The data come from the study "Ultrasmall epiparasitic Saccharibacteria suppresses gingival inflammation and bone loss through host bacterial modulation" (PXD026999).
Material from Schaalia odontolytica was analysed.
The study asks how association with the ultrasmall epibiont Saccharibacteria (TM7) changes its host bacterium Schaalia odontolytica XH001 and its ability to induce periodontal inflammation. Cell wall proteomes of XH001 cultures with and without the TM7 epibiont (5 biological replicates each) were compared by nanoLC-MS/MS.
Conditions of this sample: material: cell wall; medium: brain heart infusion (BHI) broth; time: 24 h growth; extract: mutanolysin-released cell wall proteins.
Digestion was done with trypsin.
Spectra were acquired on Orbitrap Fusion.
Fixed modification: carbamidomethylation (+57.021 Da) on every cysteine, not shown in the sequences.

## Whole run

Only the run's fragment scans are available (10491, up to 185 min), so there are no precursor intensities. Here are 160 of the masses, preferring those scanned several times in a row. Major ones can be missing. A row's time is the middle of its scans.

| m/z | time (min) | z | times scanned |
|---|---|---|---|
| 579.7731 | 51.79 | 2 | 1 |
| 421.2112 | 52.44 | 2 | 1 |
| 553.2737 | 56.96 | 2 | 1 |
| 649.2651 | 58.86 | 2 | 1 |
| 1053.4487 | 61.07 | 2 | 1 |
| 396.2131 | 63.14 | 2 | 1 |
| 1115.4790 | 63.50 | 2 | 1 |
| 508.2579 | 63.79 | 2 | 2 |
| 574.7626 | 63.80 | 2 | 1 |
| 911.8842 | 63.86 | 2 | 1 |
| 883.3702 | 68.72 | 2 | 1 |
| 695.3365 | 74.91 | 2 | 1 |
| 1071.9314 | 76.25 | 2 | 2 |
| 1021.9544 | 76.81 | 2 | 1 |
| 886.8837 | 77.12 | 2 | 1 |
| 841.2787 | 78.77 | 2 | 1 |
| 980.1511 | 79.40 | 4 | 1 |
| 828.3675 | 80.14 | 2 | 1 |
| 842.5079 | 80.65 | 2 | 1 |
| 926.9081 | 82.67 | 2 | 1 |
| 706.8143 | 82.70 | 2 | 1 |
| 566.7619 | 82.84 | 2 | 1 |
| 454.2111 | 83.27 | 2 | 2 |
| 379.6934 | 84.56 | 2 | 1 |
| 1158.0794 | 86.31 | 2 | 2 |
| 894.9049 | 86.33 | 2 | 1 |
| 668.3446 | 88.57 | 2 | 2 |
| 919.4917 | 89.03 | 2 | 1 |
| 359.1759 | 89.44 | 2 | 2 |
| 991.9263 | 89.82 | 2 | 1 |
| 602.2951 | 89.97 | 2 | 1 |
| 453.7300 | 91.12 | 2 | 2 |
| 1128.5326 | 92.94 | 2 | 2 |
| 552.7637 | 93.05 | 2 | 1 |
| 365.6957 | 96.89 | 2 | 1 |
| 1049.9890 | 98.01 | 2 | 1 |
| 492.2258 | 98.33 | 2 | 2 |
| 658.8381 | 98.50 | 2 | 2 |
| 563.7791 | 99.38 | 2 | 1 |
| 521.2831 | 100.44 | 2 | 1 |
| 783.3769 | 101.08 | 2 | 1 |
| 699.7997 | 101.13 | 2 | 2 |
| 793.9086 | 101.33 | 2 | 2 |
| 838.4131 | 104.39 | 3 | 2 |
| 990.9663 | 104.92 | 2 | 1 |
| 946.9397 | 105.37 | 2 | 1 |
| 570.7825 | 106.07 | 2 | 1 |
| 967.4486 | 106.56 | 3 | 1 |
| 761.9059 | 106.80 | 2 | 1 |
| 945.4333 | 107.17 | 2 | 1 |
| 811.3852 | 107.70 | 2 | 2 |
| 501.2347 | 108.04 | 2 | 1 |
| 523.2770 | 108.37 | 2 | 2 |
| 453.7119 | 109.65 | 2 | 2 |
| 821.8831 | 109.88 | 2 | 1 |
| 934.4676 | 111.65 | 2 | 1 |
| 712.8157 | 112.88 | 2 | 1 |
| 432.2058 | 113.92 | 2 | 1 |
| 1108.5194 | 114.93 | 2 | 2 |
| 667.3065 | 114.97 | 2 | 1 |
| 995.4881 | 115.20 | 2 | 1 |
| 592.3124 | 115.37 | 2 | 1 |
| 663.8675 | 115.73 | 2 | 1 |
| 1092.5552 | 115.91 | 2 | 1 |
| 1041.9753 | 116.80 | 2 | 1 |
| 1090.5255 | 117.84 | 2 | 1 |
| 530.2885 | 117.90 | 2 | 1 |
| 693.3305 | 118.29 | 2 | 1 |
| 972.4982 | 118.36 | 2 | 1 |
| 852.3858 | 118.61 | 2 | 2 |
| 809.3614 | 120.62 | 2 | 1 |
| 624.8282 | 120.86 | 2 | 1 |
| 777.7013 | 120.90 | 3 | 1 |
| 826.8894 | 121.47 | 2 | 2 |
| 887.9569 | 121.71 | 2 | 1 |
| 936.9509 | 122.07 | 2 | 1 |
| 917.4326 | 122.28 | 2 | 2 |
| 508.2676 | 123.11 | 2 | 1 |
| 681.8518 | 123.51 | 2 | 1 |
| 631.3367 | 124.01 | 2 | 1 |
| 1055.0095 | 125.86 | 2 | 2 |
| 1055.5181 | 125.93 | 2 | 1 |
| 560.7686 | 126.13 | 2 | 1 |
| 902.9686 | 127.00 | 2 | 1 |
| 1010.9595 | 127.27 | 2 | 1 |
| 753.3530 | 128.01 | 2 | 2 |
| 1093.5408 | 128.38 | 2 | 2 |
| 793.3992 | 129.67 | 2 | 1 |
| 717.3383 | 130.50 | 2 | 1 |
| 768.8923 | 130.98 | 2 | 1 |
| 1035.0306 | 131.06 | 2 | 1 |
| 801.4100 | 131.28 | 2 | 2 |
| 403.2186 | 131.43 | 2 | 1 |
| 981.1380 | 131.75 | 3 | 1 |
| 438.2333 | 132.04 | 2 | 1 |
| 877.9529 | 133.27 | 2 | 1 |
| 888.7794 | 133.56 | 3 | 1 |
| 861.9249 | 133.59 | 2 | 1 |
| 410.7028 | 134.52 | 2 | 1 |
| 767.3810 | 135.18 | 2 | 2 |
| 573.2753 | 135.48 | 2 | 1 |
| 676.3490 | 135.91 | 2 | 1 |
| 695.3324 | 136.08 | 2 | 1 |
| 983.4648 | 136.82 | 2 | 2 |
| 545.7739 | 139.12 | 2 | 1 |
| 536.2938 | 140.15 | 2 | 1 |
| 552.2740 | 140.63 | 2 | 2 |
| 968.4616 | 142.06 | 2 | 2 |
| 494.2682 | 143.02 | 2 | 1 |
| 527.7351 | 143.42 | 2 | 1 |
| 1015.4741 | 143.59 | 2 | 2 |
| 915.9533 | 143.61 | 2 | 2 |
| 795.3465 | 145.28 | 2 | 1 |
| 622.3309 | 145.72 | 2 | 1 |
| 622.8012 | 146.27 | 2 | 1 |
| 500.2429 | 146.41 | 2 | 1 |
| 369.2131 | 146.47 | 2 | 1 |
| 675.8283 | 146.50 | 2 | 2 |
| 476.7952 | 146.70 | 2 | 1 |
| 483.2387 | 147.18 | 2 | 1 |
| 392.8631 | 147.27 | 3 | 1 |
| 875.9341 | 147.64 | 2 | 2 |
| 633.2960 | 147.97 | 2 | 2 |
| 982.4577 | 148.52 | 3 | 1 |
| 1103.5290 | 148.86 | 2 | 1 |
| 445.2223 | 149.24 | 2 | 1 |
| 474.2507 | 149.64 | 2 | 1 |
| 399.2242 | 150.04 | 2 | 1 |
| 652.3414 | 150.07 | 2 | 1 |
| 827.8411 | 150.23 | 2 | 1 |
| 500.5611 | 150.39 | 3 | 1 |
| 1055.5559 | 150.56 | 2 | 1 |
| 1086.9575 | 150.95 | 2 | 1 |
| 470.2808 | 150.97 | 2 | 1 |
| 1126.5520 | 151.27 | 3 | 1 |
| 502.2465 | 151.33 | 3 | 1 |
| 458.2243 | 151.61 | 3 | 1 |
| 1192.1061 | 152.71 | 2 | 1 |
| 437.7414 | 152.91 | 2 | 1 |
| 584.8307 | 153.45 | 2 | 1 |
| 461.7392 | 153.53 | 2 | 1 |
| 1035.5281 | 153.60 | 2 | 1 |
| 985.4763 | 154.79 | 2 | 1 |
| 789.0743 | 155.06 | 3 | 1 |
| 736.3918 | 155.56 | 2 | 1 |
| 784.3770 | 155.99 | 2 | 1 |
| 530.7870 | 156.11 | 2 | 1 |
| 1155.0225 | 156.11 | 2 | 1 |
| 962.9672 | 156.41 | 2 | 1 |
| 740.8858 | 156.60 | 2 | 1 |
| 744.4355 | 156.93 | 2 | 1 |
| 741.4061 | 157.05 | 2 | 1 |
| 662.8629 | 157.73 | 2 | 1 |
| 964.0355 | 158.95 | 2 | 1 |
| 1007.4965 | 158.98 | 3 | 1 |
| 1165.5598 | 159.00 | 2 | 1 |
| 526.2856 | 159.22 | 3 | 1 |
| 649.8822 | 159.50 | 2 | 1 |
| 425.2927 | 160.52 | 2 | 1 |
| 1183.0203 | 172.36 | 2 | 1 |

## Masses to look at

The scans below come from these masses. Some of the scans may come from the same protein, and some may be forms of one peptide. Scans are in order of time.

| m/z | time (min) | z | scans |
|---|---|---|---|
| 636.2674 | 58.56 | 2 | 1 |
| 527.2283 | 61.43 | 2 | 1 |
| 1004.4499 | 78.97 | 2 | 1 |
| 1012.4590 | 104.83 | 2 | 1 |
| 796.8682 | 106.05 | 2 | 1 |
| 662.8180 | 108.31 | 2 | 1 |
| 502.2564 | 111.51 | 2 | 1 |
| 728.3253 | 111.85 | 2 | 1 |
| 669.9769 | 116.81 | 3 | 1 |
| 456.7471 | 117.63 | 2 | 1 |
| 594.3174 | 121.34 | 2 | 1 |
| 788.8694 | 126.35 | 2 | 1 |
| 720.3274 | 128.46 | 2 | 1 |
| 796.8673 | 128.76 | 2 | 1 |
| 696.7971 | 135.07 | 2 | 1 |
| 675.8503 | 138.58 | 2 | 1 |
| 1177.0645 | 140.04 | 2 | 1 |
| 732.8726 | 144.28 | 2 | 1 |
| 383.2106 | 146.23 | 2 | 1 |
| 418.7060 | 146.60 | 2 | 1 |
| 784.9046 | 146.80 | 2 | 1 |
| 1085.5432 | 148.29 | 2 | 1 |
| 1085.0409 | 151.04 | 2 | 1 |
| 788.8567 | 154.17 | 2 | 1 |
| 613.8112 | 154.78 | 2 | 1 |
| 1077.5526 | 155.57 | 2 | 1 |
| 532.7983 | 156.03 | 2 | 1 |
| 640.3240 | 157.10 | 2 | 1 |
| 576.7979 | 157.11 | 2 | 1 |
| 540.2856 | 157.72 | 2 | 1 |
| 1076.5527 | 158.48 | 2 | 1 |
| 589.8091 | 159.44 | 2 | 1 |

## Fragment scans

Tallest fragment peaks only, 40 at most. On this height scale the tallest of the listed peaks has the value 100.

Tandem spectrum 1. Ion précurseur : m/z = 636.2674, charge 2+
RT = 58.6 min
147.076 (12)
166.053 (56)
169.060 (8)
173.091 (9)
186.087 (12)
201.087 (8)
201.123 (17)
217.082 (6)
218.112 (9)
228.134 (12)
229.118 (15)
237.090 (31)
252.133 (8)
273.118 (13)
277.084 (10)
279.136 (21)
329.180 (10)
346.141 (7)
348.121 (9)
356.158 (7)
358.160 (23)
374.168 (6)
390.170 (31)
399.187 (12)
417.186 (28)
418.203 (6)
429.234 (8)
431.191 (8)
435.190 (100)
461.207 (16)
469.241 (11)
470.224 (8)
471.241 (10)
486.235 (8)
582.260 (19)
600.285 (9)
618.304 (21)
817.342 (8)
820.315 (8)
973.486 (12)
Best match: GQSSNDTFPTAM[Oxidation] 0.99
From: Fumarate hydratase class II (fumC, A0A857A616)
Explained peaks:
- y1, 166.05
- b2-NH3, 169.06
- y2-CH4SO, 173.09
- b2, 186.09
- int DT, 217.08
- y2, 237.09
- b3, 273.12
- y4, 435.19
- y5, 582.26
- b8-NH3, 820.32

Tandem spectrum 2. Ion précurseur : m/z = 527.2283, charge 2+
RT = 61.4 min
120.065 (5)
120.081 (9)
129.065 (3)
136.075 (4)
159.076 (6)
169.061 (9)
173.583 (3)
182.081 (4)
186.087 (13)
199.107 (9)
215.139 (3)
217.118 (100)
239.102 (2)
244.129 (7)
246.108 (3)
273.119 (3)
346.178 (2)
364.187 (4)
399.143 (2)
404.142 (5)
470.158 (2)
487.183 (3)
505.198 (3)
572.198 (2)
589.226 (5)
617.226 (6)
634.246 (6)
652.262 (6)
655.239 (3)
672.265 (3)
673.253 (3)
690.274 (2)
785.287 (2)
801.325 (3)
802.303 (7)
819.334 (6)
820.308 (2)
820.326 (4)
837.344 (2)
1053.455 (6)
Compared with scan 1, the neutral mass is about 218.08 Da lighter. The peaks in common include that scan's b2 and b3. Shifted by that mass: scan 1's y4 to 217.12 (y2 here), y5 to 364.19 (y3 here).
Best match: GQSSNDTFPT 0.99
From: Fumarate hydratase class II (fumC, A0A857A616)
Explained peaks:
- y1, 120.07
- immonium F, 120.08
- b2-NH3, 169.06
- b2, 186.09
- y2-H2O, 199.11
- y2, 217.12
- b3, 273.12
- y3-H2O, 346.18
- y3, 364.19
- int SSND, 404.14
- b6-NH3, 572.20
- b6, 589.23
- b7-H2O, 672.27
- b7-NH3, 673.25
- b7, 690.27
- b8-H2O, 819.33
- b8-NH3, 820.31
- b8, 837.34
- precursor, 1053.46

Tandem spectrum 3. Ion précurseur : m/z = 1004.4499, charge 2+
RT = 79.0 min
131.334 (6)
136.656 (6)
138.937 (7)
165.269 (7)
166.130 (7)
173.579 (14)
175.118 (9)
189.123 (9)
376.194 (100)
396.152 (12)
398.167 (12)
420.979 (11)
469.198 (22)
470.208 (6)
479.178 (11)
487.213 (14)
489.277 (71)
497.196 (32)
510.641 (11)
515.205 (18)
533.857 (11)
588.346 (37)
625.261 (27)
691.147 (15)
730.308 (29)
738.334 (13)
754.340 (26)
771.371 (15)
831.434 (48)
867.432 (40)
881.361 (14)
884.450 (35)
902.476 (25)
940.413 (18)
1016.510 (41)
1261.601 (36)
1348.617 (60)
Best match: QTGSGTQSNMNANEVISNR 0.90
From: Fumarate hydratase class II (fumC, A0A857A616)
Explained peaks:
- y1, 175.12
- y3, 376.19
- y4, 489.28
- b6-NH3, 515.21
- y5, 588.35
- b8-NH3, 730.31
- y7, 831.43
- y8-H2O, 884.45
- y8, 902.48
- y18++, 940.41
- y9, 1016.51
- y11, 1261.60
- y12, 1348.62

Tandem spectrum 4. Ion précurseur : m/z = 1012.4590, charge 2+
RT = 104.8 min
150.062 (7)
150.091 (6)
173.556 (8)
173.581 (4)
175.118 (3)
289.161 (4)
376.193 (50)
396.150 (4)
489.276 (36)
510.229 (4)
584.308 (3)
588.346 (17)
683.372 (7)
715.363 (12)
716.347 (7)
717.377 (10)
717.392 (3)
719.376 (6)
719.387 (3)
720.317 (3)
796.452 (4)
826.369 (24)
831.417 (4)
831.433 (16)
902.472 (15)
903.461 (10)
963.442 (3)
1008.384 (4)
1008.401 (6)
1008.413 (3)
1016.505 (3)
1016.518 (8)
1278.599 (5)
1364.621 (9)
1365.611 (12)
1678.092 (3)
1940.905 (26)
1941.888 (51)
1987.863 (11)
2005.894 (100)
Relative to scan 3, this peptide measures about 16.02 Da heavier. Recurring here: scan 3's y1, y3, y4, y5, y7, y8 and y9. Moved by the same mass: scan 3's y12 to 1364.62.
Best match: QTGSGTQSNM[Oxidation]NANEVISNR 0.99
From: Fumarate hydratase class II (fumC, A0A857A616)
Explained peaks:
- y1, 175.12
- y2, 289.16
- y3, 376.19
- y4, 489.28
- y5, 588.35
- y6, 717.39
- y7, 831.43
- y8, 902.47
- b10, 1008.40
- y9, 1016.52
- y12, 1364.62

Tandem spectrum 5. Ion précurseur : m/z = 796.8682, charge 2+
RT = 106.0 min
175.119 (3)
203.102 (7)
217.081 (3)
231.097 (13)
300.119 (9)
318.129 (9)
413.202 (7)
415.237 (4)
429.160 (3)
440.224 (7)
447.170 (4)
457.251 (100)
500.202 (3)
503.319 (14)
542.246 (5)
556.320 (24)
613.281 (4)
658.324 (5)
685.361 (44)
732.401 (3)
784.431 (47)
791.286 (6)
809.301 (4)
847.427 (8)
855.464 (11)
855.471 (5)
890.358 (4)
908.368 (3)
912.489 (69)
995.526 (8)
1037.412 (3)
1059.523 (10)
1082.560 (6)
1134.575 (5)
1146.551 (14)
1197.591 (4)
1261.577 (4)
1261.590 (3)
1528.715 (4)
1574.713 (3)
Best match: TETDSM[Oxidation]GAVEVPANR 0.99
From: Fumarate hydratase class II (fumC, A0A857A616)
Explained peaks:
- y1, 175.12
- a2, 203.10
- int TD, 217.08
- b2, 231.10
- b4-H2O, 429.16
- y4-NH3, 440.22
- b4, 447.17
- y4, 457.25
- y5, 556.32
- y6, 685.36
- y7, 784.43
- b8-H2O, 791.29
- b8, 809.30
- y8, 855.47
- b9-H2O, 890.36
- b9, 908.37
- y9, 912.49
- y10-CH4SO, 995.53
- b10, 1037.41
- y10, 1059.52
- y11-CH4SO, 1082.56
- y11, 1146.55
- y12-CH4SO, 1197.59
- y12, 1261.59

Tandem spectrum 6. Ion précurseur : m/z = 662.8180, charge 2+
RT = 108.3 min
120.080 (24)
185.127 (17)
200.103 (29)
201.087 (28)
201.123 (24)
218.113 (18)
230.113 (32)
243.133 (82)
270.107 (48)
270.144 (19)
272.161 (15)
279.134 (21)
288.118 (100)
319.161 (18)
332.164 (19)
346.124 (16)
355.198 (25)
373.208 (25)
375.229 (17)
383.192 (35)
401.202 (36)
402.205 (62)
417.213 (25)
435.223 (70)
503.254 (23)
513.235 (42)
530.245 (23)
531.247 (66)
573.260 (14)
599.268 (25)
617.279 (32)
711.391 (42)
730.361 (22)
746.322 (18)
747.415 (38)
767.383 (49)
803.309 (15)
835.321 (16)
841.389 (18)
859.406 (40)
Best match: ISEETGIEFTQA 0.99
From: Fumarate hydratase class II (fumC, A0A857A616)
Explained peaks:
- immonium F, 120.08
- y2-H2O, 200.10
- y2-NH3, 201.09
- b2, 201.12
- y2, 218.11
- y3, 319.16
- b6-H2O, 599.27
- b6, 617.28
- b7, 730.36
- b8-H2O, 841.39
- b8, 859.41

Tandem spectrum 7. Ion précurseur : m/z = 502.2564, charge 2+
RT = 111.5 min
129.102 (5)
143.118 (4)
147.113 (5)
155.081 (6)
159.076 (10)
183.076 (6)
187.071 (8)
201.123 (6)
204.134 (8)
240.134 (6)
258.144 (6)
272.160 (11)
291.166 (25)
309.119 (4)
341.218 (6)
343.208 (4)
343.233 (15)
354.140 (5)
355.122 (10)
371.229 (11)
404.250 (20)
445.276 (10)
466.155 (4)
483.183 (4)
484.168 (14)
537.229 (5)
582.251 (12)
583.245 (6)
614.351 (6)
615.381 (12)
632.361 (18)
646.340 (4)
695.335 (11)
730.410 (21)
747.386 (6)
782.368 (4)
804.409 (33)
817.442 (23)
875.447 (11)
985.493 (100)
Best match: QAGDEVISGK 0.99
From: Fumarate hydratase class II (fumC, A0A857A616)
Explained peaks:
- y1-H2O, 129.10
- y1, 147.11
- b2-NH3, 183.08
- int IS, 201.12
- y2, 204.13
- int ISG-H2O, 240.13
- int ISG, 258.14
- y3, 291.17
- b4-H2O, 354.14
- b4-NH3, 355.12
- y4, 404.25
- b5-H2O, 483.18
- b5-NH3, 484.17
- b6-H2O, 582.25
- y6-H2O, 614.35
- y6, 632.36
- b7-H2O, 695.34
- y7, 747.39
- b8-H2O, 782.37
- y8, 804.41
- y9, 875.45

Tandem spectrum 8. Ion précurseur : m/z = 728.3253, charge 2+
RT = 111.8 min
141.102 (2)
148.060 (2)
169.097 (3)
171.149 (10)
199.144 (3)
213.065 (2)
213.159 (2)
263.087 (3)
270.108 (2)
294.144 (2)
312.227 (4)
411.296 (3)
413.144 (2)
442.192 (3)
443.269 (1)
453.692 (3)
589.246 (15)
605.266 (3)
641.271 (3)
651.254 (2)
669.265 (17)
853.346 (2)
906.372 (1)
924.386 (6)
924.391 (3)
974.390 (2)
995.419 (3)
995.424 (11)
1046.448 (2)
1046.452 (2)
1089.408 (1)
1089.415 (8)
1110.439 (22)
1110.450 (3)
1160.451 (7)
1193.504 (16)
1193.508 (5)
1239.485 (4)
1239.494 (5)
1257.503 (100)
Best match: VVPADM[Oxidation]THPSAADE 0.98
From: Fumarate hydratase class II (fumC, A0A857A616)
Explained peaks:
- int PA-CO, 141.10
- y1, 148.06
- int PA, 169.10
- a2, 171.15
- b2, 199.14
- y2, 263.09
- int PSAAD, 442.19
- y6, 589.25
- int PADM[Oxidation]TH, 669.27
- y9, 974.39
- y10, 1089.42
- y11, 1160.45
- y12-CH4SO, 1193.50
- y12-H2O, 1239.49
- y12, 1257.50

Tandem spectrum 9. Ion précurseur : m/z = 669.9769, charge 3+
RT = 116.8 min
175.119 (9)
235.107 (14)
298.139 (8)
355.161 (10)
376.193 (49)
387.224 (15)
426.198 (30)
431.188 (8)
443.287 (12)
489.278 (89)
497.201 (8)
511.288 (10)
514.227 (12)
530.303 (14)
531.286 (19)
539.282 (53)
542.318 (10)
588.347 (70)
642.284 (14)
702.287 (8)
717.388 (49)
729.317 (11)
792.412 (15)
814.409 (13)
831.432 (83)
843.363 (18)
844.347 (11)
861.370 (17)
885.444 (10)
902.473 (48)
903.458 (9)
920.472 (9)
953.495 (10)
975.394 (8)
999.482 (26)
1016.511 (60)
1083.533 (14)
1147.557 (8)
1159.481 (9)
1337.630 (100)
Same neutral mass as scan 3, at another charge, but 38 min later. The peaks in common include scan 3's y1, y3, y4, y5, y7, y8 and y9.
Best match: QTGSGTQSNMNANEVISNR 0.99
From: Fumarate hydratase class II (fumC, A0A857A616)
Explained peaks:
- y1, 175.12
- y3, 376.19
- b5, 431.19
- y4, 489.28
- b6-H2O, 514.23
- y5, 588.35
- b7-H2O, 642.28
- y6, 717.39
- b8-H2O, 729.32
- y7-NH3, 814.41
- y7, 831.43
- b9-H2O, 843.36
- b9-NH3, 844.35
- b9, 861.37
- y8-NH3, 885.44
- y8, 902.47
- y9-NH3, 999.48
- y9, 1016.51
- y10, 1147.56
- b12-H2O, 1159.48

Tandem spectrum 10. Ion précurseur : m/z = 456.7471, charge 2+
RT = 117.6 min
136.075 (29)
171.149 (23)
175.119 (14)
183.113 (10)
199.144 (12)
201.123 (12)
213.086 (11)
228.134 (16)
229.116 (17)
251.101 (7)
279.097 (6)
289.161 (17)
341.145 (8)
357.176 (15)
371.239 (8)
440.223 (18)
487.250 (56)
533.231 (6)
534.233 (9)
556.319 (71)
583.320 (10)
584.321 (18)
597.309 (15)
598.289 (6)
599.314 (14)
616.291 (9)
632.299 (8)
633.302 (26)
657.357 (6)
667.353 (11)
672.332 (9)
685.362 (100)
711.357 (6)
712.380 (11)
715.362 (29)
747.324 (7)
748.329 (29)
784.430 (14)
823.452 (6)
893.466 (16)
Relative to scan 5, this peptide measures about 680.24 Da lighter. Recurring here: that scan's y1, y5, y6 and y7. Shifted by that mass: scan 5's b10 to 357.18 (b4 here).
Best match: GAVEVPANR 0.99
From: Fumarate hydratase class II (fumC, A0A857A616)
Explained peaks:
- y1, 175.12
- b3, 228.13
- y2, 289.16
- b4, 357.18
- y4-NH3, 440.22
- y5, 556.32
- y6-H2O, 667.35
- y6, 685.36
- y7, 784.43

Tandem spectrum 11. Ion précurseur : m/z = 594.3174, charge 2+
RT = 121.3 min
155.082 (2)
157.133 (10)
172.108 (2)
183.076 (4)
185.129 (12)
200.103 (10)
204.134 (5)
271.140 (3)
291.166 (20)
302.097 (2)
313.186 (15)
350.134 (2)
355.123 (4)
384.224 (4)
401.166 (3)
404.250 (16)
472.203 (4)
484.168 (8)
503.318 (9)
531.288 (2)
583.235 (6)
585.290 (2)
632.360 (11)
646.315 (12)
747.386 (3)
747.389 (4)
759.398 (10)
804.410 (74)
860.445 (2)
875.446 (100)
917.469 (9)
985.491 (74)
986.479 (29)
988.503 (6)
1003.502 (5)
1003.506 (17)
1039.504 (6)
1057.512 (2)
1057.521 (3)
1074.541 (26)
Against scan 7, this peptide measures about 184.12 Da heavier. Recurring here: scan 7's y2, y3, y4, y6, y7, y8 and y9.
Best match: IAQAGDEVISGK 0.99
From: Fumarate hydratase class II (fumC, A0A857A616)
Explained peaks:
- a2, 157.13
- int AQ-CO, 172.11
- b2, 185.13
- int AQ, 200.10
- y2, 204.13
- int AQA, 271.14
- y3, 291.17
- int GDE, 302.10
- b3, 313.19
- b4, 384.22
- int GDEV, 401.17
- y4, 404.25
- y5, 503.32
- y6, 632.36
- y7, 747.39
- y8, 804.41
- y9, 875.45
- y10-H2O, 985.49
- y10-NH3, 986.48
- y10, 1003.51
- y11-NH3, 1057.51
- y11, 1074.54

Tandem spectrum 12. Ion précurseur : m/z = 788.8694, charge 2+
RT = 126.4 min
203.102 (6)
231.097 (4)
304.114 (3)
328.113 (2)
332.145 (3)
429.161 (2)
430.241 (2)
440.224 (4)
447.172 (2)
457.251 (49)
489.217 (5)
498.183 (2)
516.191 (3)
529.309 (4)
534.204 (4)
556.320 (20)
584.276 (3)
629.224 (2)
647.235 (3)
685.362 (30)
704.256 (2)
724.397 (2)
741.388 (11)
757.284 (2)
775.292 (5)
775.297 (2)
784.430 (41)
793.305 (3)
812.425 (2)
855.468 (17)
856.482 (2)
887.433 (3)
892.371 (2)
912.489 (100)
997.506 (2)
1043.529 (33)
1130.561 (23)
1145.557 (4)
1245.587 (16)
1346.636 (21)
Against scan 5, this peptide measures about 16.00 Da lighter. The peaks in common include scan 5's b2, b4, y4, y5, y6, y7, y8 and y9. Shifted by that mass: that scan's b8 to 793.31, b9 to 892.37, y10 to 1043.53, y11 to 1130.56, y12 to 1245.59.
Best match: TETDSMGAVEVPANR 0.99
From: Fumarate hydratase class II (fumC, A0A857A616)
Explained peaks:
- a2, 203.10
- b2, 231.10
- int TDS, 304.11
- b3, 332.15
- b4-H2O, 429.16
- y4-NH3, 440.22
- b4, 447.17
- y4, 457.25
- b5-H2O, 516.19
- b5, 534.20
- y5, 556.32
- b6-H2O, 647.24
- y6, 685.36
- b7-H2O, 704.26
- b8-H2O, 775.29
- y7, 784.43
- b8, 793.31
- y8, 855.47
- b9, 892.37
- y9, 912.49
- y10, 1043.53
- y11, 1130.56
- y12, 1245.59
- y13, 1346.64

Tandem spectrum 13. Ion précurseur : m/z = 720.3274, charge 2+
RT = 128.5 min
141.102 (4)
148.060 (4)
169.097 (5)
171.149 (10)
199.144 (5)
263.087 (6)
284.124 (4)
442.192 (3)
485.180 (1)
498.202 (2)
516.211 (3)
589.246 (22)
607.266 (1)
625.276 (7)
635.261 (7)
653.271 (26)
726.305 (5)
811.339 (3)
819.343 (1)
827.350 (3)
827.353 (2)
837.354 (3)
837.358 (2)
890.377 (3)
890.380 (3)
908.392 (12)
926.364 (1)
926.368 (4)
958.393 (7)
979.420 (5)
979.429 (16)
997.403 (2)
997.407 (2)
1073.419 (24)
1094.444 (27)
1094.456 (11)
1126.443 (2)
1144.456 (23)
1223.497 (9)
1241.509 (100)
Compared with scan 8, this peptide measures about 16.00 Da lighter. Recurring here: that scan's b2, y1, y2 and y6. Moved by the same mass: scan 8's y9 to 958.39, y10 to 1073.42, y11 to 1144.46, y12 to 1241.51.
Best match: VVPADMTHPSAADE 0.99
From: Fumarate hydratase class II (fumC, A0A857A616)
Explained peaks:
- int PA-CO, 141.10
- y1, 148.06
- int PA, 169.10
- a2, 171.15
- b2, 199.14
- y2, 263.09
- int PAD, 284.12
- int PSAAD, 442.19
- int DMTH, 485.18
- int PADMT, 516.21
- y6, 589.25
- int PADMTH, 653.27
- y7, 726.31
- y8, 827.35
- y9, 958.39
- y10, 1073.42
- y11-H2O, 1126.44
- y11, 1144.46
- y12-H2O, 1223.50
- y12, 1241.51

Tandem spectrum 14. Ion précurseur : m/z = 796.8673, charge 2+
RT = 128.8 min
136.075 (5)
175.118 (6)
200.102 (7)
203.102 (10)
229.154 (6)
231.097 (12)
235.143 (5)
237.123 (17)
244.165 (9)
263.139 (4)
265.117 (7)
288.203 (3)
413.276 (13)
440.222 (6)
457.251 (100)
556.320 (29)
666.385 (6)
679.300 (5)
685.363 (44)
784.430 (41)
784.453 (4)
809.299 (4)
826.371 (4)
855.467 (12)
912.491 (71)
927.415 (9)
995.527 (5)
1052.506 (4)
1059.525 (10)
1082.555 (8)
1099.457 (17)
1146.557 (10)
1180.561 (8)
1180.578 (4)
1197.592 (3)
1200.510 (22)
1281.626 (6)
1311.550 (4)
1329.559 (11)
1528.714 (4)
Same precursor as scan 5, but 23 min later. The peaks in common include scan 5's y4, y5, y6, y7, y8, y9, y10 and y11.
Best match: TETDSM[Oxidation]GAVEVPANR 0.99
From: Fumarate hydratase class II (fumC, A0A857A616)
Explained peaks:
- y1, 175.12
- a2, 203.10
- b2, 231.10
- y4-NH3, 440.22
- y4, 457.25
- y5, 556.32
- y6, 685.36
- y7, 784.43
- b8, 809.30
- y8, 855.47
- y9, 912.49
- y10-CH4SO, 995.53
- y10, 1059.53
- y11-CH4SO, 1082.56
- y11, 1146.56
- y12-CH4SO, 1197.59

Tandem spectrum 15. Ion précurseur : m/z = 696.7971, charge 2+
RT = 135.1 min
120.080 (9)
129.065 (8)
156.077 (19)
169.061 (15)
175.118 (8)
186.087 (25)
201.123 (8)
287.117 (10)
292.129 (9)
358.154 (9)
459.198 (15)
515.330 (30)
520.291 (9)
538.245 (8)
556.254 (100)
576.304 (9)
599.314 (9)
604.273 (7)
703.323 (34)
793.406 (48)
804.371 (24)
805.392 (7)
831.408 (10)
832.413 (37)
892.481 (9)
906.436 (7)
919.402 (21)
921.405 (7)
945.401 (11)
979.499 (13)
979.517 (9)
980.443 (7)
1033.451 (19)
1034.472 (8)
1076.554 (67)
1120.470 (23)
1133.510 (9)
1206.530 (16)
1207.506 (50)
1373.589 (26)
Relative to scan 2, the neutral mass is about 339.14 Da heavier. The peaks in common include that scan's b2. Shifted by that mass: scan 2's y1 to 459.20 (y4 here), y2 to 556.25 (y5 here), y3 to 703.32 (y6 here).
Best match: GQSSNDTFPTAMH 0.99
From: Fumarate hydratase class II (fumC, A0A857A616)
Explained peaks:
- immonium F, 120.08
- y1, 156.08
- b2-NH3, 169.06
- b2, 186.09
- y2, 287.12
- y3, 358.15
- y4, 459.20
- y5-H2O, 538.25
- y5, 556.25
- y6, 703.32
- y7, 804.37
- y8, 919.40
- y10, 1120.47
- y11, 1207.51

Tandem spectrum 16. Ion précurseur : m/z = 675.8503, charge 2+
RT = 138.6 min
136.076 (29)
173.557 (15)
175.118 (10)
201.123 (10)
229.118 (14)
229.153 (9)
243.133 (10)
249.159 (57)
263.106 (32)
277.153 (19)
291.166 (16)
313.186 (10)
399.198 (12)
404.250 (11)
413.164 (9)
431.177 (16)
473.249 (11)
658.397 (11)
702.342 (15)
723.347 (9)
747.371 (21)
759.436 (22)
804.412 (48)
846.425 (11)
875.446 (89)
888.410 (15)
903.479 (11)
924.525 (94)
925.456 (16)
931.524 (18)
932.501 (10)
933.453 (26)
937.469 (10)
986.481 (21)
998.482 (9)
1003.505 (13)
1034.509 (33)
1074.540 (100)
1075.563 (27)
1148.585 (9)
Relative to scan 11, the neutral mass is about 163.07 Da heavier. Shared peaks include scan 11's y3, y4, y8, y9, y10 and y11.
Best match: YIAQAGDEVISGK 0.99
From: Fumarate hydratase class II (fumC, A0A857A616)
Explained peaks:
- immonium Y, 136.08
- int IS, 201.12
- int EV, 229.12
- a2, 249.16
- b2, 277.15
- y3, 291.17
- int IAQ, 313.19
- y4, 404.25
- y8, 804.41
- y9, 875.45
- y10-NH3, 986.48
- y10, 1003.51
- y11, 1074.54

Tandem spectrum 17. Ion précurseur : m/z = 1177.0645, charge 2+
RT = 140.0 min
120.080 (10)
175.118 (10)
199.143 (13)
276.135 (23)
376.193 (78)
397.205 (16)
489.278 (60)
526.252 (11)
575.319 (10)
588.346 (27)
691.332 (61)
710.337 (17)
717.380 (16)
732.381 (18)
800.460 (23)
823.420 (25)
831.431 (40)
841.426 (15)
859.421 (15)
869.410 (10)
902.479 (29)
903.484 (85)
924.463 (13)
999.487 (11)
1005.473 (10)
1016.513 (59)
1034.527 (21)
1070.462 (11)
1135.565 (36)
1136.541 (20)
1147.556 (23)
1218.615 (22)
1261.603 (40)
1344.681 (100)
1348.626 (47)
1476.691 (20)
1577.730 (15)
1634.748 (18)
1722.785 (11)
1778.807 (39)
Compared with scan 9, the neutral mass is about 345.21 Da heavier. The peaks in common include that scan's y1, y3, y4, y5, y6, y7, y9 and y10.
Best match: VVFQTGSGTQSNMNANEVISNR 0.99
From: Fumarate hydratase class II (fumC, A0A857A616)
Explained peaks:
- immonium F, 120.08
- y1, 175.12
- b2, 199.14
- int FQ, 276.14
- y3, 376.19
- y4, 489.28
- b5, 575.32
- y5, 588.35
- y6, 717.38
- y7, 831.43
- b9-H2O, 859.42
- y9-NH3, 999.49
- y9, 1016.51
- y10, 1147.56
- y11, 1261.60
- y12, 1348.63
- y13, 1476.69
- y14, 1577.73
- y15, 1634.75
- y17, 1778.81

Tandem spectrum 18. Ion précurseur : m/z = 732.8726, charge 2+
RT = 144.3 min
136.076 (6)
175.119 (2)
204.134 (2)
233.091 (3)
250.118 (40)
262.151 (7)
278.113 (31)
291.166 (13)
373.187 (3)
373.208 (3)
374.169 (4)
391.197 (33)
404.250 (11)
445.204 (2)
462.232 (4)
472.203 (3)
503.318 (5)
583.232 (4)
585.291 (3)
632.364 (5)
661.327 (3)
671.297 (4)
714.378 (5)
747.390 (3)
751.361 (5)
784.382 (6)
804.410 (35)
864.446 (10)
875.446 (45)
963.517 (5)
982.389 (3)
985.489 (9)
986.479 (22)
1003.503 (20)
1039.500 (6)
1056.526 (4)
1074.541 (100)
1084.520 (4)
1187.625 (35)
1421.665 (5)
Compared with scan 16, this peptide measures about 114.04 Da heavier. The peaks in common include that scan's y3, y4, y8, y9, y10 and y11. Moved by the same mass: that scan's b2 to 391.20 (b3 here).
Best match: NYIAQAGDEVISGK 0.99
From: Fumarate hydratase class II (fumC, A0A857A616)
Explained peaks:
- immonium Y, 136.08
- y2, 204.13
- a2, 250.12
- b2, 278.11
- y3, 291.17
- b3-H2O, 373.19
- b3-NH3, 374.17
- b3, 391.20
- y4, 404.25
- b4-NH3, 445.20
- b4, 462.23
- y5, 503.32
- y6, 632.36
- b6, 661.33
- y7, 747.39
- y8, 804.41
- y9, 875.45
- y10-H2O, 985.49
- y10-NH3, 986.48
- y10, 1003.50
- y11-H2O, 1056.53
- y11, 1074.54
- y12, 1187.63

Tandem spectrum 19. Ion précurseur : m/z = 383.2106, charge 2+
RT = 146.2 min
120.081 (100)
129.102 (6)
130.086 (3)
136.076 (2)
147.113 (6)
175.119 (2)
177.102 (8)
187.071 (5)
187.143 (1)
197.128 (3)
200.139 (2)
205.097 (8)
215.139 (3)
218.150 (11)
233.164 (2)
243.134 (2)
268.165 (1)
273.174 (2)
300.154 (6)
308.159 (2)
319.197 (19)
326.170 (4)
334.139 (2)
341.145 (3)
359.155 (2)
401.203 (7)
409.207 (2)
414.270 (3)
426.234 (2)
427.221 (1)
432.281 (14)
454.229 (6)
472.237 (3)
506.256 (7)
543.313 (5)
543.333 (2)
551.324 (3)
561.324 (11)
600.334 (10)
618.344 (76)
Best match: FGELTAK 0.99
From: Fumarate hydratase class II (fumC, A0A857A616)
Explained peaks:
- immonium F, 120.08
- y1-H2O, 129.10
- y1-NH3, 130.09
- y1, 147.11
- a2, 177.10
- int GE, 187.07
- int LT-CO, 187.14
- int LT-H2O, 197.13
- y2-H2O, 200.14
- b2, 205.10
- int LT, 215.14
- y2, 218.15
- int EL, 243.13
- int GEL, 300.15
- y3, 319.20
- b3, 334.14
- int GELT, 401.20
- y4-H2O, 414.27
- y4, 432.28
- y5-H2O, 543.31
- y5, 561.32
- y6-H2O, 600.33
- y6, 618.34

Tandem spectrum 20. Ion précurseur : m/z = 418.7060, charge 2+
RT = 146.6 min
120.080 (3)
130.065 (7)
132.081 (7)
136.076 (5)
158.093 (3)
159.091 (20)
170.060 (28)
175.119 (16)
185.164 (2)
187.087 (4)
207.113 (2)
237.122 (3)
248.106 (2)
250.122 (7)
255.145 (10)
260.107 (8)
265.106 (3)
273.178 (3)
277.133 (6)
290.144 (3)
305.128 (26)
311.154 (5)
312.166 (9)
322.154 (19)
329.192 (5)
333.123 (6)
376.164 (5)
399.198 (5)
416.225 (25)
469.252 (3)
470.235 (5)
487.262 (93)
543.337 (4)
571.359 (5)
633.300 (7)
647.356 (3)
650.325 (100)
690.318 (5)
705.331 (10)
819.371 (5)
Best match: WYASGPR 0.99
From: Fumarate hydratase class II (fumC, A0A857A616)
Explained peaks:
- immonium Y, 136.08
- y1-NH3, 158.09
- immonium W, 159.09
- y1, 175.12
- y2-NH3, 255.15
- y3-NH3, 312.17
- a2, 322.15
- y3, 329.19
- y4-NH3, 399.20
- y4, 416.23
- y5-H2O, 469.25
- y5-NH3, 470.24
- y5, 487.26
- y6-NH3, 633.30
- y6, 650.33

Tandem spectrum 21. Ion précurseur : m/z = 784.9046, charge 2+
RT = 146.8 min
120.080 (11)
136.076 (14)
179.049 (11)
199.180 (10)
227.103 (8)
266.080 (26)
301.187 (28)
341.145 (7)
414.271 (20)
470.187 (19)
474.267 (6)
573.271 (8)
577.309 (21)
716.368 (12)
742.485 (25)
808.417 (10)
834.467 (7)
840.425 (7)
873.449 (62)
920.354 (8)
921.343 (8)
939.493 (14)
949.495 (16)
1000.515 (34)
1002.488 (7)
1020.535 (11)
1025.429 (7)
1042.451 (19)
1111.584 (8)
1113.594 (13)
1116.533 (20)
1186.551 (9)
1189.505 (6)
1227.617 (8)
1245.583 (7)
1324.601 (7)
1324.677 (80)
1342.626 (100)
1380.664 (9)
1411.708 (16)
Best match: IIPENEPGSSIMPGK 0.90
From: Fumarate hydratase class II (fumC, A0A857A616)
Explained peaks:
- a2, 199.18
- y3, 301.19
- int PEN, 341.15
- int PENE, 470.19
- int PGSSIM, 573.27
- y9, 873.45
- y10, 1002.49
- y11, 1116.53
- y12, 1245.58
- y13, 1342.63

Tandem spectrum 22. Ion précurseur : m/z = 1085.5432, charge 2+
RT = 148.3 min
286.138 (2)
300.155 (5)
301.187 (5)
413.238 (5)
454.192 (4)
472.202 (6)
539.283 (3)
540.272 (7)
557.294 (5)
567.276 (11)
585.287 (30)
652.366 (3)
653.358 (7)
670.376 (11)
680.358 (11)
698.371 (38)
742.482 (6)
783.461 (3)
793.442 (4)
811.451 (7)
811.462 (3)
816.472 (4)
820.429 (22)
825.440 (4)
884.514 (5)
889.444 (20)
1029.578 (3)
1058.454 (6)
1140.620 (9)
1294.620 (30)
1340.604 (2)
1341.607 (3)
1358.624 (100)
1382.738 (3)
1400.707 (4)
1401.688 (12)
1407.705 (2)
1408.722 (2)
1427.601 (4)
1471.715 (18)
Best match: DGIGELIIPENEPGSSIM[Oxidation]PGK selected as M+1 0.90
From: Fumarate hydratase class II (fumC, A0A857A616) (or a close relative)
Explained peaks:
- b3, 286.14
- int IGE, 300.16
- y3, 301.19
- int IGEL, 413.24
- b5-H2O, 454.19
- b5, 472.20
- a6, 557.29
- b6-H2O, 567.28
- b6, 585.29
- a7, 670.38
- b7-H2O, 680.36
- b7, 698.37
- a8, 783.46
- b8-H2O, 793.44
- b8, 811.45
- y9-CH4SO, 825.44
- y9, 889.44
- y13-CH4SO, 1294.62
- y13-H2O, 1340.60
- y13-NH3, 1341.61
- y13, 1358.62
- y14-CH4SO, 1407.71
- y14, 1471.72

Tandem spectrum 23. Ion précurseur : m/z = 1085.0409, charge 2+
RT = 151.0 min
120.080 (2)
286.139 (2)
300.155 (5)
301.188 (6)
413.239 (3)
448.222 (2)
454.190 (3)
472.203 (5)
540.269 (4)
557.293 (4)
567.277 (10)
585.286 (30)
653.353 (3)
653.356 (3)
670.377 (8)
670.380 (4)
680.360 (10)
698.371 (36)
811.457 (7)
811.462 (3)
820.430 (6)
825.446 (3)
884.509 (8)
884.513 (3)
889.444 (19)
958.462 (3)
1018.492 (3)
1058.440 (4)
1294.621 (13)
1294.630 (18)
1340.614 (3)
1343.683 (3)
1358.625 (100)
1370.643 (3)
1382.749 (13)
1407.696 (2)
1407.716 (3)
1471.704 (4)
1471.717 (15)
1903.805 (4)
Best match: DGIGELIIPENEPGSSIM[Oxidation]PGK 0.90
From: Fumarate hydratase class II (fumC, A0A857A616) (or a close relative)
Explained peaks:
- b3, 286.14
- int IGE, 300.16
- y3, 301.19
- int IGEL, 413.24
- y4, 448.22
- b5-H2O, 454.19
- b5, 472.20
- a6, 557.29
- b6-H2O, 567.28
- b6, 585.29
- a7, 670.38
- b7-H2O, 680.36
- b7, 698.37
- b8, 811.46
- y9-CH4SO, 825.45
- y9, 889.44
- y10, 1018.49
- y13-CH4SO, 1294.63
- y13-H2O, 1340.61
- y13, 1358.63
- y14-CH4SO, 1407.72
- y14, 1471.70

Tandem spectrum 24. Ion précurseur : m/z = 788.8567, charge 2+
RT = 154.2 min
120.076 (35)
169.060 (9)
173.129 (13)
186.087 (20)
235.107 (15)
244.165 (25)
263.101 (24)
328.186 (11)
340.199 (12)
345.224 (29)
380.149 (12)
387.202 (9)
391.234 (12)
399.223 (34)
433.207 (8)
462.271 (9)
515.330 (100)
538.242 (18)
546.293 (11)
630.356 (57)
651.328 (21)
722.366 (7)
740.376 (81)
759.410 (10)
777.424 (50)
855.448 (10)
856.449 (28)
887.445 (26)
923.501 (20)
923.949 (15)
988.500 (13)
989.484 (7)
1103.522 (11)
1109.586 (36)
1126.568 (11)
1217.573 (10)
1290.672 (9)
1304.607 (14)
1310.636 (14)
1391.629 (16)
Relative to scan 15, the neutral mass is about 184.12 Da heavier. The peaks in common include scan 15's b2. Shifted by that mass: that scan's y1 to 340.20 (y3 here), y5 to 740.38 (y7 here), y6 to 887.45 (y8 here), y7 to 988.50 (y9 here), y8 to 1103.52 (y10 here).
Best match: GQSSNDTFPTAMHIA 0.99
From: Fumarate hydratase class II (fumC, A0A857A616)
Explained peaks:
- b2-NH3, 169.06
- b2, 186.09
- y3, 340.20
- int PTAMH, 538.24
- int PTAMHI, 651.33
- y7-H2O, 722.37
- y7, 740.38
- y8, 887.45
- y9, 988.50
- y10, 1103.52
- y11, 1217.57
- y12, 1304.61
- y13, 1391.63

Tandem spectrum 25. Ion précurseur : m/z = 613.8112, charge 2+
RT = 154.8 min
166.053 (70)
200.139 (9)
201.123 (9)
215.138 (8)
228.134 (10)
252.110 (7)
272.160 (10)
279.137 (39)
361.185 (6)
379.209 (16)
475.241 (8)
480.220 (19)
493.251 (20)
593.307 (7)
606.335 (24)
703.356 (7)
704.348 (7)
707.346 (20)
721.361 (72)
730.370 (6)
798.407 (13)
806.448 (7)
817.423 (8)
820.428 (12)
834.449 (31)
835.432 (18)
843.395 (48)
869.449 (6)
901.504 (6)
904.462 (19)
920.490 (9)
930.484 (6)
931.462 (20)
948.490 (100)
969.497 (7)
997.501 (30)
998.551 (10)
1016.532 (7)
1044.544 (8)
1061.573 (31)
Best match: IQHNLDINLM[Oxidation] 0.98
From: Fumarate hydratase class II (fumC, A0A857A616)
Explained peaks:
- y1, 166.05
- int NL-CO, 200.14
- y2-CH4SO, 215.14
- int NL, 228.13
- int HN, 252.11
- y2, 279.14
- b6++, 361.19
- b3, 379.21
- b4-H2O, 475.24
- int HNLD, 480.22
- b4, 493.25
- b5, 606.34
- b6-H2O, 703.36
- b6, 721.36
- a7, 806.45
- b7-NH3, 817.42
- b7, 834.45
- a8, 920.49
- b8-H2O, 930.48
- b8-NH3, 931.46
- b8, 948.49
- b9-NH3, 1044.54
- b9, 1061.57

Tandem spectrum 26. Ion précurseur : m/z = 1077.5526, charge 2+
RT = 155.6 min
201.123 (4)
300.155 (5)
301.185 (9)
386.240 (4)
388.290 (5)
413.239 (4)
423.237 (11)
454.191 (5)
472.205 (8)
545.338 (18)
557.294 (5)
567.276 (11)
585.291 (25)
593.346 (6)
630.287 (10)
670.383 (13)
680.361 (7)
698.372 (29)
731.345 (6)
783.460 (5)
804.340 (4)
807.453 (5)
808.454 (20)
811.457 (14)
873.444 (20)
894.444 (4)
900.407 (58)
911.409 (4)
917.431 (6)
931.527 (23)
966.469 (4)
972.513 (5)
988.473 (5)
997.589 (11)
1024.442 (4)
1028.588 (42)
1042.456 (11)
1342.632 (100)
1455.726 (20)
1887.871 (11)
Best match: DGIGELIIPENEPGSSIMPGK selected as M+1 0.90
From: Fumarate hydratase class II (fumC, A0A857A616) (or a close relative)
Explained peaks:
- int SI, 201.12
- int IGE, 300.16
- y3, 301.19
- int IGEL, 413.24
- b5-H2O, 454.19
- b5, 472.21
- a6, 557.29
- b6-H2O, 567.28
- b6, 585.29
- b7-H2O, 680.36
- b7, 698.37
- a8, 783.46
- b8, 811.46
- y9, 873.44
- y13, 1342.63
- y14, 1455.73

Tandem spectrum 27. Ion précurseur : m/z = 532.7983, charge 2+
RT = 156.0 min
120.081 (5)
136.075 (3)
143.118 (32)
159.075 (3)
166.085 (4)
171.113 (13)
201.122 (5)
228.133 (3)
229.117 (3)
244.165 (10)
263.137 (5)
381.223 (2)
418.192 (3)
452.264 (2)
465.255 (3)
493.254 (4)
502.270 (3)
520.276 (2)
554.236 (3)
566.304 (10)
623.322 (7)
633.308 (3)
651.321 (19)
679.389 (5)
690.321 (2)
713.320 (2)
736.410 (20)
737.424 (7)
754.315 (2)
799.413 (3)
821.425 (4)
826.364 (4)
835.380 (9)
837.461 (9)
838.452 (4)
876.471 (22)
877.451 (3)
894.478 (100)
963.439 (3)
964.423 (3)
Best match: AVGTGLNAHPK 0.99
From: Fumarate hydratase class II (fumC, A0A857A616)
Explained peaks:
- a2, 143.12
- int GT, 159.08
- b2, 171.11
- b3, 228.13
- y2, 244.17
- y3, 381.22
- y4, 452.26
- y5, 566.30
- y6, 679.39
- y7, 736.41
- b9, 821.43
- y8, 837.46
- y9-H2O, 876.47
- y9-NH3, 877.45
- y9, 894.48

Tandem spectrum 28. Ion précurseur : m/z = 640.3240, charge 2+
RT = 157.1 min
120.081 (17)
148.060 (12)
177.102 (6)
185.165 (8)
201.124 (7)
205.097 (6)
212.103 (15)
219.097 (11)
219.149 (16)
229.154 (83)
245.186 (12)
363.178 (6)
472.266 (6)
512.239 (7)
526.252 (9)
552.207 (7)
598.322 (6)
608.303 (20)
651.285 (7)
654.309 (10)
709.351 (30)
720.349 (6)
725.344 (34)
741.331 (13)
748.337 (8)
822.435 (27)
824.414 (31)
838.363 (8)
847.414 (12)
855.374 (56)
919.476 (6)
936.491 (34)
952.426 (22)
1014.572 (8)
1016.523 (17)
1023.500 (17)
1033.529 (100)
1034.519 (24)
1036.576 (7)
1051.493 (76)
Best match: ESALELGFLTAE 0.65 / something else 0.35
From: Fumarate hydratase class II (fumC, A0A857A616), if the peptide is right
Explained peaks:
- immonium F, 120.08
- y1, 148.06
- y2, 219.10
- b5-H2O, 512.24
- b8, 847.41

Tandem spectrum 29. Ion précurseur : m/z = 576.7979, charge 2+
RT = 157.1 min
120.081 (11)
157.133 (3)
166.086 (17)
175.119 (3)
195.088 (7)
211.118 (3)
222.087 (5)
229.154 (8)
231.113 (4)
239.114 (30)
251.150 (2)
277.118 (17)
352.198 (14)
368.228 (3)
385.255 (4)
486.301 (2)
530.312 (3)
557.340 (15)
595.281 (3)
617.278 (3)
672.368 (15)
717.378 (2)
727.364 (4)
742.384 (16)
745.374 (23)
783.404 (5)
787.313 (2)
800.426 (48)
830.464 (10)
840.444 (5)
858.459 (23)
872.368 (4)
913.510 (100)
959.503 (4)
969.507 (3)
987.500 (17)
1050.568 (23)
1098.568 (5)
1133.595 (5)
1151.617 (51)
Best match: KISEETGIEF 0.60 / something else 0.40
From: Fumarate hydratase class II (fumC, A0A857A616), if the peptide is right
Explained peaks:
- immonium F, 120.08
- y1, 166.09
- y2-H2O, 277.12
- a7, 717.38
- b7-H2O, 727.36
- b7, 745.37
- a8, 830.46
- b8-H2O, 840.44
- b8, 858.46
- a9, 959.50
- b9-H2O, 969.51
- b9, 987.50

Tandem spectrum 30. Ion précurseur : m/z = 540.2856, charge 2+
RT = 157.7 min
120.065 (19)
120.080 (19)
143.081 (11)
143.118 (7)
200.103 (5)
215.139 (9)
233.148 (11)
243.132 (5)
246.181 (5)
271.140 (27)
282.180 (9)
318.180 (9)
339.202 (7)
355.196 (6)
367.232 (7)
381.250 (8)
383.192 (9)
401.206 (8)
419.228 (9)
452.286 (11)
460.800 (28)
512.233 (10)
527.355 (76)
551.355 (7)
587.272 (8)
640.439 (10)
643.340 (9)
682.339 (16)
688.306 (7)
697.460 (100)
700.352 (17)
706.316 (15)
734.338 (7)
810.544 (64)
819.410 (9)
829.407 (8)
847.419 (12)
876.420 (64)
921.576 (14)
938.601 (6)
Best match: ESALELGFLT 0.99
From: Fumarate hydratase class II (fumC, A0A857A616)
Explained peaks:
- y1, 120.07
- immonium F, 120.08
- y2-H2O, 215.14
- y2, 233.15
- int LGF, 318.18
- b4-H2O, 383.19
- b4, 401.21
- y4-H2O, 419.23
- b5-H2O, 512.23
- b6, 643.34
- b7-H2O, 682.34
- b7, 700.35
- b8-H2O, 829.41
- b8, 847.42

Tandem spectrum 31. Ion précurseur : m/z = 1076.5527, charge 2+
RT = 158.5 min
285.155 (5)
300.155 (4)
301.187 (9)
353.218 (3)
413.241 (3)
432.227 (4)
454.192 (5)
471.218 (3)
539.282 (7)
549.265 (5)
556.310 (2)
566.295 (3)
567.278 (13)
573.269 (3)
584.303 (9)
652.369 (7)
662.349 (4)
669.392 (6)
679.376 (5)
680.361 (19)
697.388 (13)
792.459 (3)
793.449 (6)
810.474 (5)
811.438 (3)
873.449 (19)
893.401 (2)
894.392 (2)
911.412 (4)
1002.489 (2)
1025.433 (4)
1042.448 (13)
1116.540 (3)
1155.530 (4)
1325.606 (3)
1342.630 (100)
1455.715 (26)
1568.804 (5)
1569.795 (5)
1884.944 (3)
Compared with scan 21, the neutral mass is about 583.30 Da heavier. Shared peaks include that scan's y3, y9, y10, y11 and y13.
Best match: NGIGELIIPENEPGSSIMPGK 0.99
From: Fumarate hydratase class II (fumC, A0A857A616)
Explained peaks:
- b3, 285.16
- int IGE, 300.16
- y3, 301.19
- int IGEL, 413.24
- y4, 432.23
- b5-NH3, 454.19
- b5, 471.22
- a6, 556.31
- b6-H2O, 566.30
- b6-NH3, 567.28
- int PGSSIM, 573.27
- b6, 584.30
- a7, 669.39
- b7-H2O, 679.38
- b7-NH3, 680.36
- b7, 697.39
- b8-H2O, 792.46
- b8-NH3, 793.45
- b8, 810.47
- y9, 873.45
- y10, 1002.49
- y11, 1116.54
- y13-NH3, 1325.61
- y13, 1342.63
- y14, 1455.72
- y15, 1568.80
- y15 isotope, 1569.80

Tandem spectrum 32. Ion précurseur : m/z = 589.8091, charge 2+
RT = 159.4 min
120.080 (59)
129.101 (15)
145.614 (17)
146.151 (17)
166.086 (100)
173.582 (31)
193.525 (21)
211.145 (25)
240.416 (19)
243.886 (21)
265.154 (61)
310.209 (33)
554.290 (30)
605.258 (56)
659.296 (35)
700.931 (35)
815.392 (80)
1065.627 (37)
Best match: LDDNFPLVVF 0.90
From: Fumarate hydratase class II (fumC, A0A857A616)
Explained peaks:
- immonium F, 120.08
- y1, 166.09
- int PL, 211.15
- y2, 265.15
- b5, 605.26
- b7, 815.39

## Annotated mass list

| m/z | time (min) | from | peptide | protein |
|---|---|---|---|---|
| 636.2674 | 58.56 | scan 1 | GQSSNDTFPTAM[Oxidation] | fumC |
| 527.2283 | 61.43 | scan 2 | GQSSNDTFPT | fumC |
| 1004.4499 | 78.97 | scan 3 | QTGSGTQSNMNANEVISNR | fumC |
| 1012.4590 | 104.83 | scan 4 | QTGSGTQSNM[Oxidation]NANEVISNR | fumC |
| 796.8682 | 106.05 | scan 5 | TETDSM[Oxidation]GAVEVPANR | fumC |
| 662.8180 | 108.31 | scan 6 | ISEETGIEFTQA | fumC |
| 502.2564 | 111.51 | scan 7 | QAGDEVISGK | fumC |
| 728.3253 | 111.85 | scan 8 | VVPADM[Oxidation]THPSAADE | fumC |
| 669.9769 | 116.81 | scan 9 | QTGSGTQSNMNANEVISNR | fumC |
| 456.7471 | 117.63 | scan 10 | GAVEVPANR | fumC |
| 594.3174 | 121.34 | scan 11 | IAQAGDEVISGK | fumC |
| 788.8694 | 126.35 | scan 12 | TETDSMGAVEVPANR | fumC |
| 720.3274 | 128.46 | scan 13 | VVPADMTHPSAADE | fumC |
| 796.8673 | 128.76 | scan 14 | TETDSM[Oxidation]GAVEVPANR | fumC |
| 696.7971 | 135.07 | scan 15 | GQSSNDTFPTAMH | fumC |
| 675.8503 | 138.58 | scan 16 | YIAQAGDEVISGK | fumC |
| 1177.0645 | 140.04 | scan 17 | VVFQTGSGTQSNMNANEVISNR | fumC |
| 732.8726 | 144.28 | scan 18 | NYIAQAGDEVISGK | fumC |
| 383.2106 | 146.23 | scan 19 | FGELTAK | fumC |
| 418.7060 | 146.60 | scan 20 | WYASGPR | fumC |
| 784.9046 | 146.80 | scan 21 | IIPENEPGSSIMPGK | fumC |
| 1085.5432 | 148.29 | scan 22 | DGIGELIIPENEPGSSIM[Oxidation]PGK selected as M+1 | fumC (or a close relative) |
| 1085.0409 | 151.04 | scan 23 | DGIGELIIPENEPGSSIM[Oxidation]PGK | fumC (or a close relative) |
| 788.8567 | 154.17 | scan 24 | GQSSNDTFPTAMHIA | fumC |
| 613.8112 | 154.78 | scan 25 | IQHNLDINLM[Oxidation] | fumC |
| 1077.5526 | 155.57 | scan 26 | DGIGELIIPENEPGSSIMPGK selected as M+1 | fumC (or a close relative) |
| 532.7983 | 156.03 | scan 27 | AVGTGLNAHPK | fumC |
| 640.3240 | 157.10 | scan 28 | ESALELGFLTAE (uncertain) | fumC, if the peptide is right |
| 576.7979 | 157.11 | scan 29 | KISEETGIEF (uncertain) | fumC, if the peptide is right |
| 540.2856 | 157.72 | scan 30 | ESALELGFLT | fumC |
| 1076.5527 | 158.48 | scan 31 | NGIGELIIPENEPGSSIMPGK | fumC |
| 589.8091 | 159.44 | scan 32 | LDDNFPLVVF | fumC |

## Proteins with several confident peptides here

- Scans 1, 2, 3, 4, 5, 6, 7, 8, 9, 10, 11, 12, 13, 14, 15, 16, 17, 18, 19, 20, 21, 22, 23, 24, 25, 26, 27, 30, 31 and 32: 23 peptides of Fumarate hydratase class II (fumC, A0A857A616). These scans cover residues 7-21, 74-116, 140-154, 233-250, 252-263, 299-326, 400-409, 439-448 and 456-469 of its 469 residues. 1 of the peptides could also come from a close relative. Scans 28 and 29 may belong here too.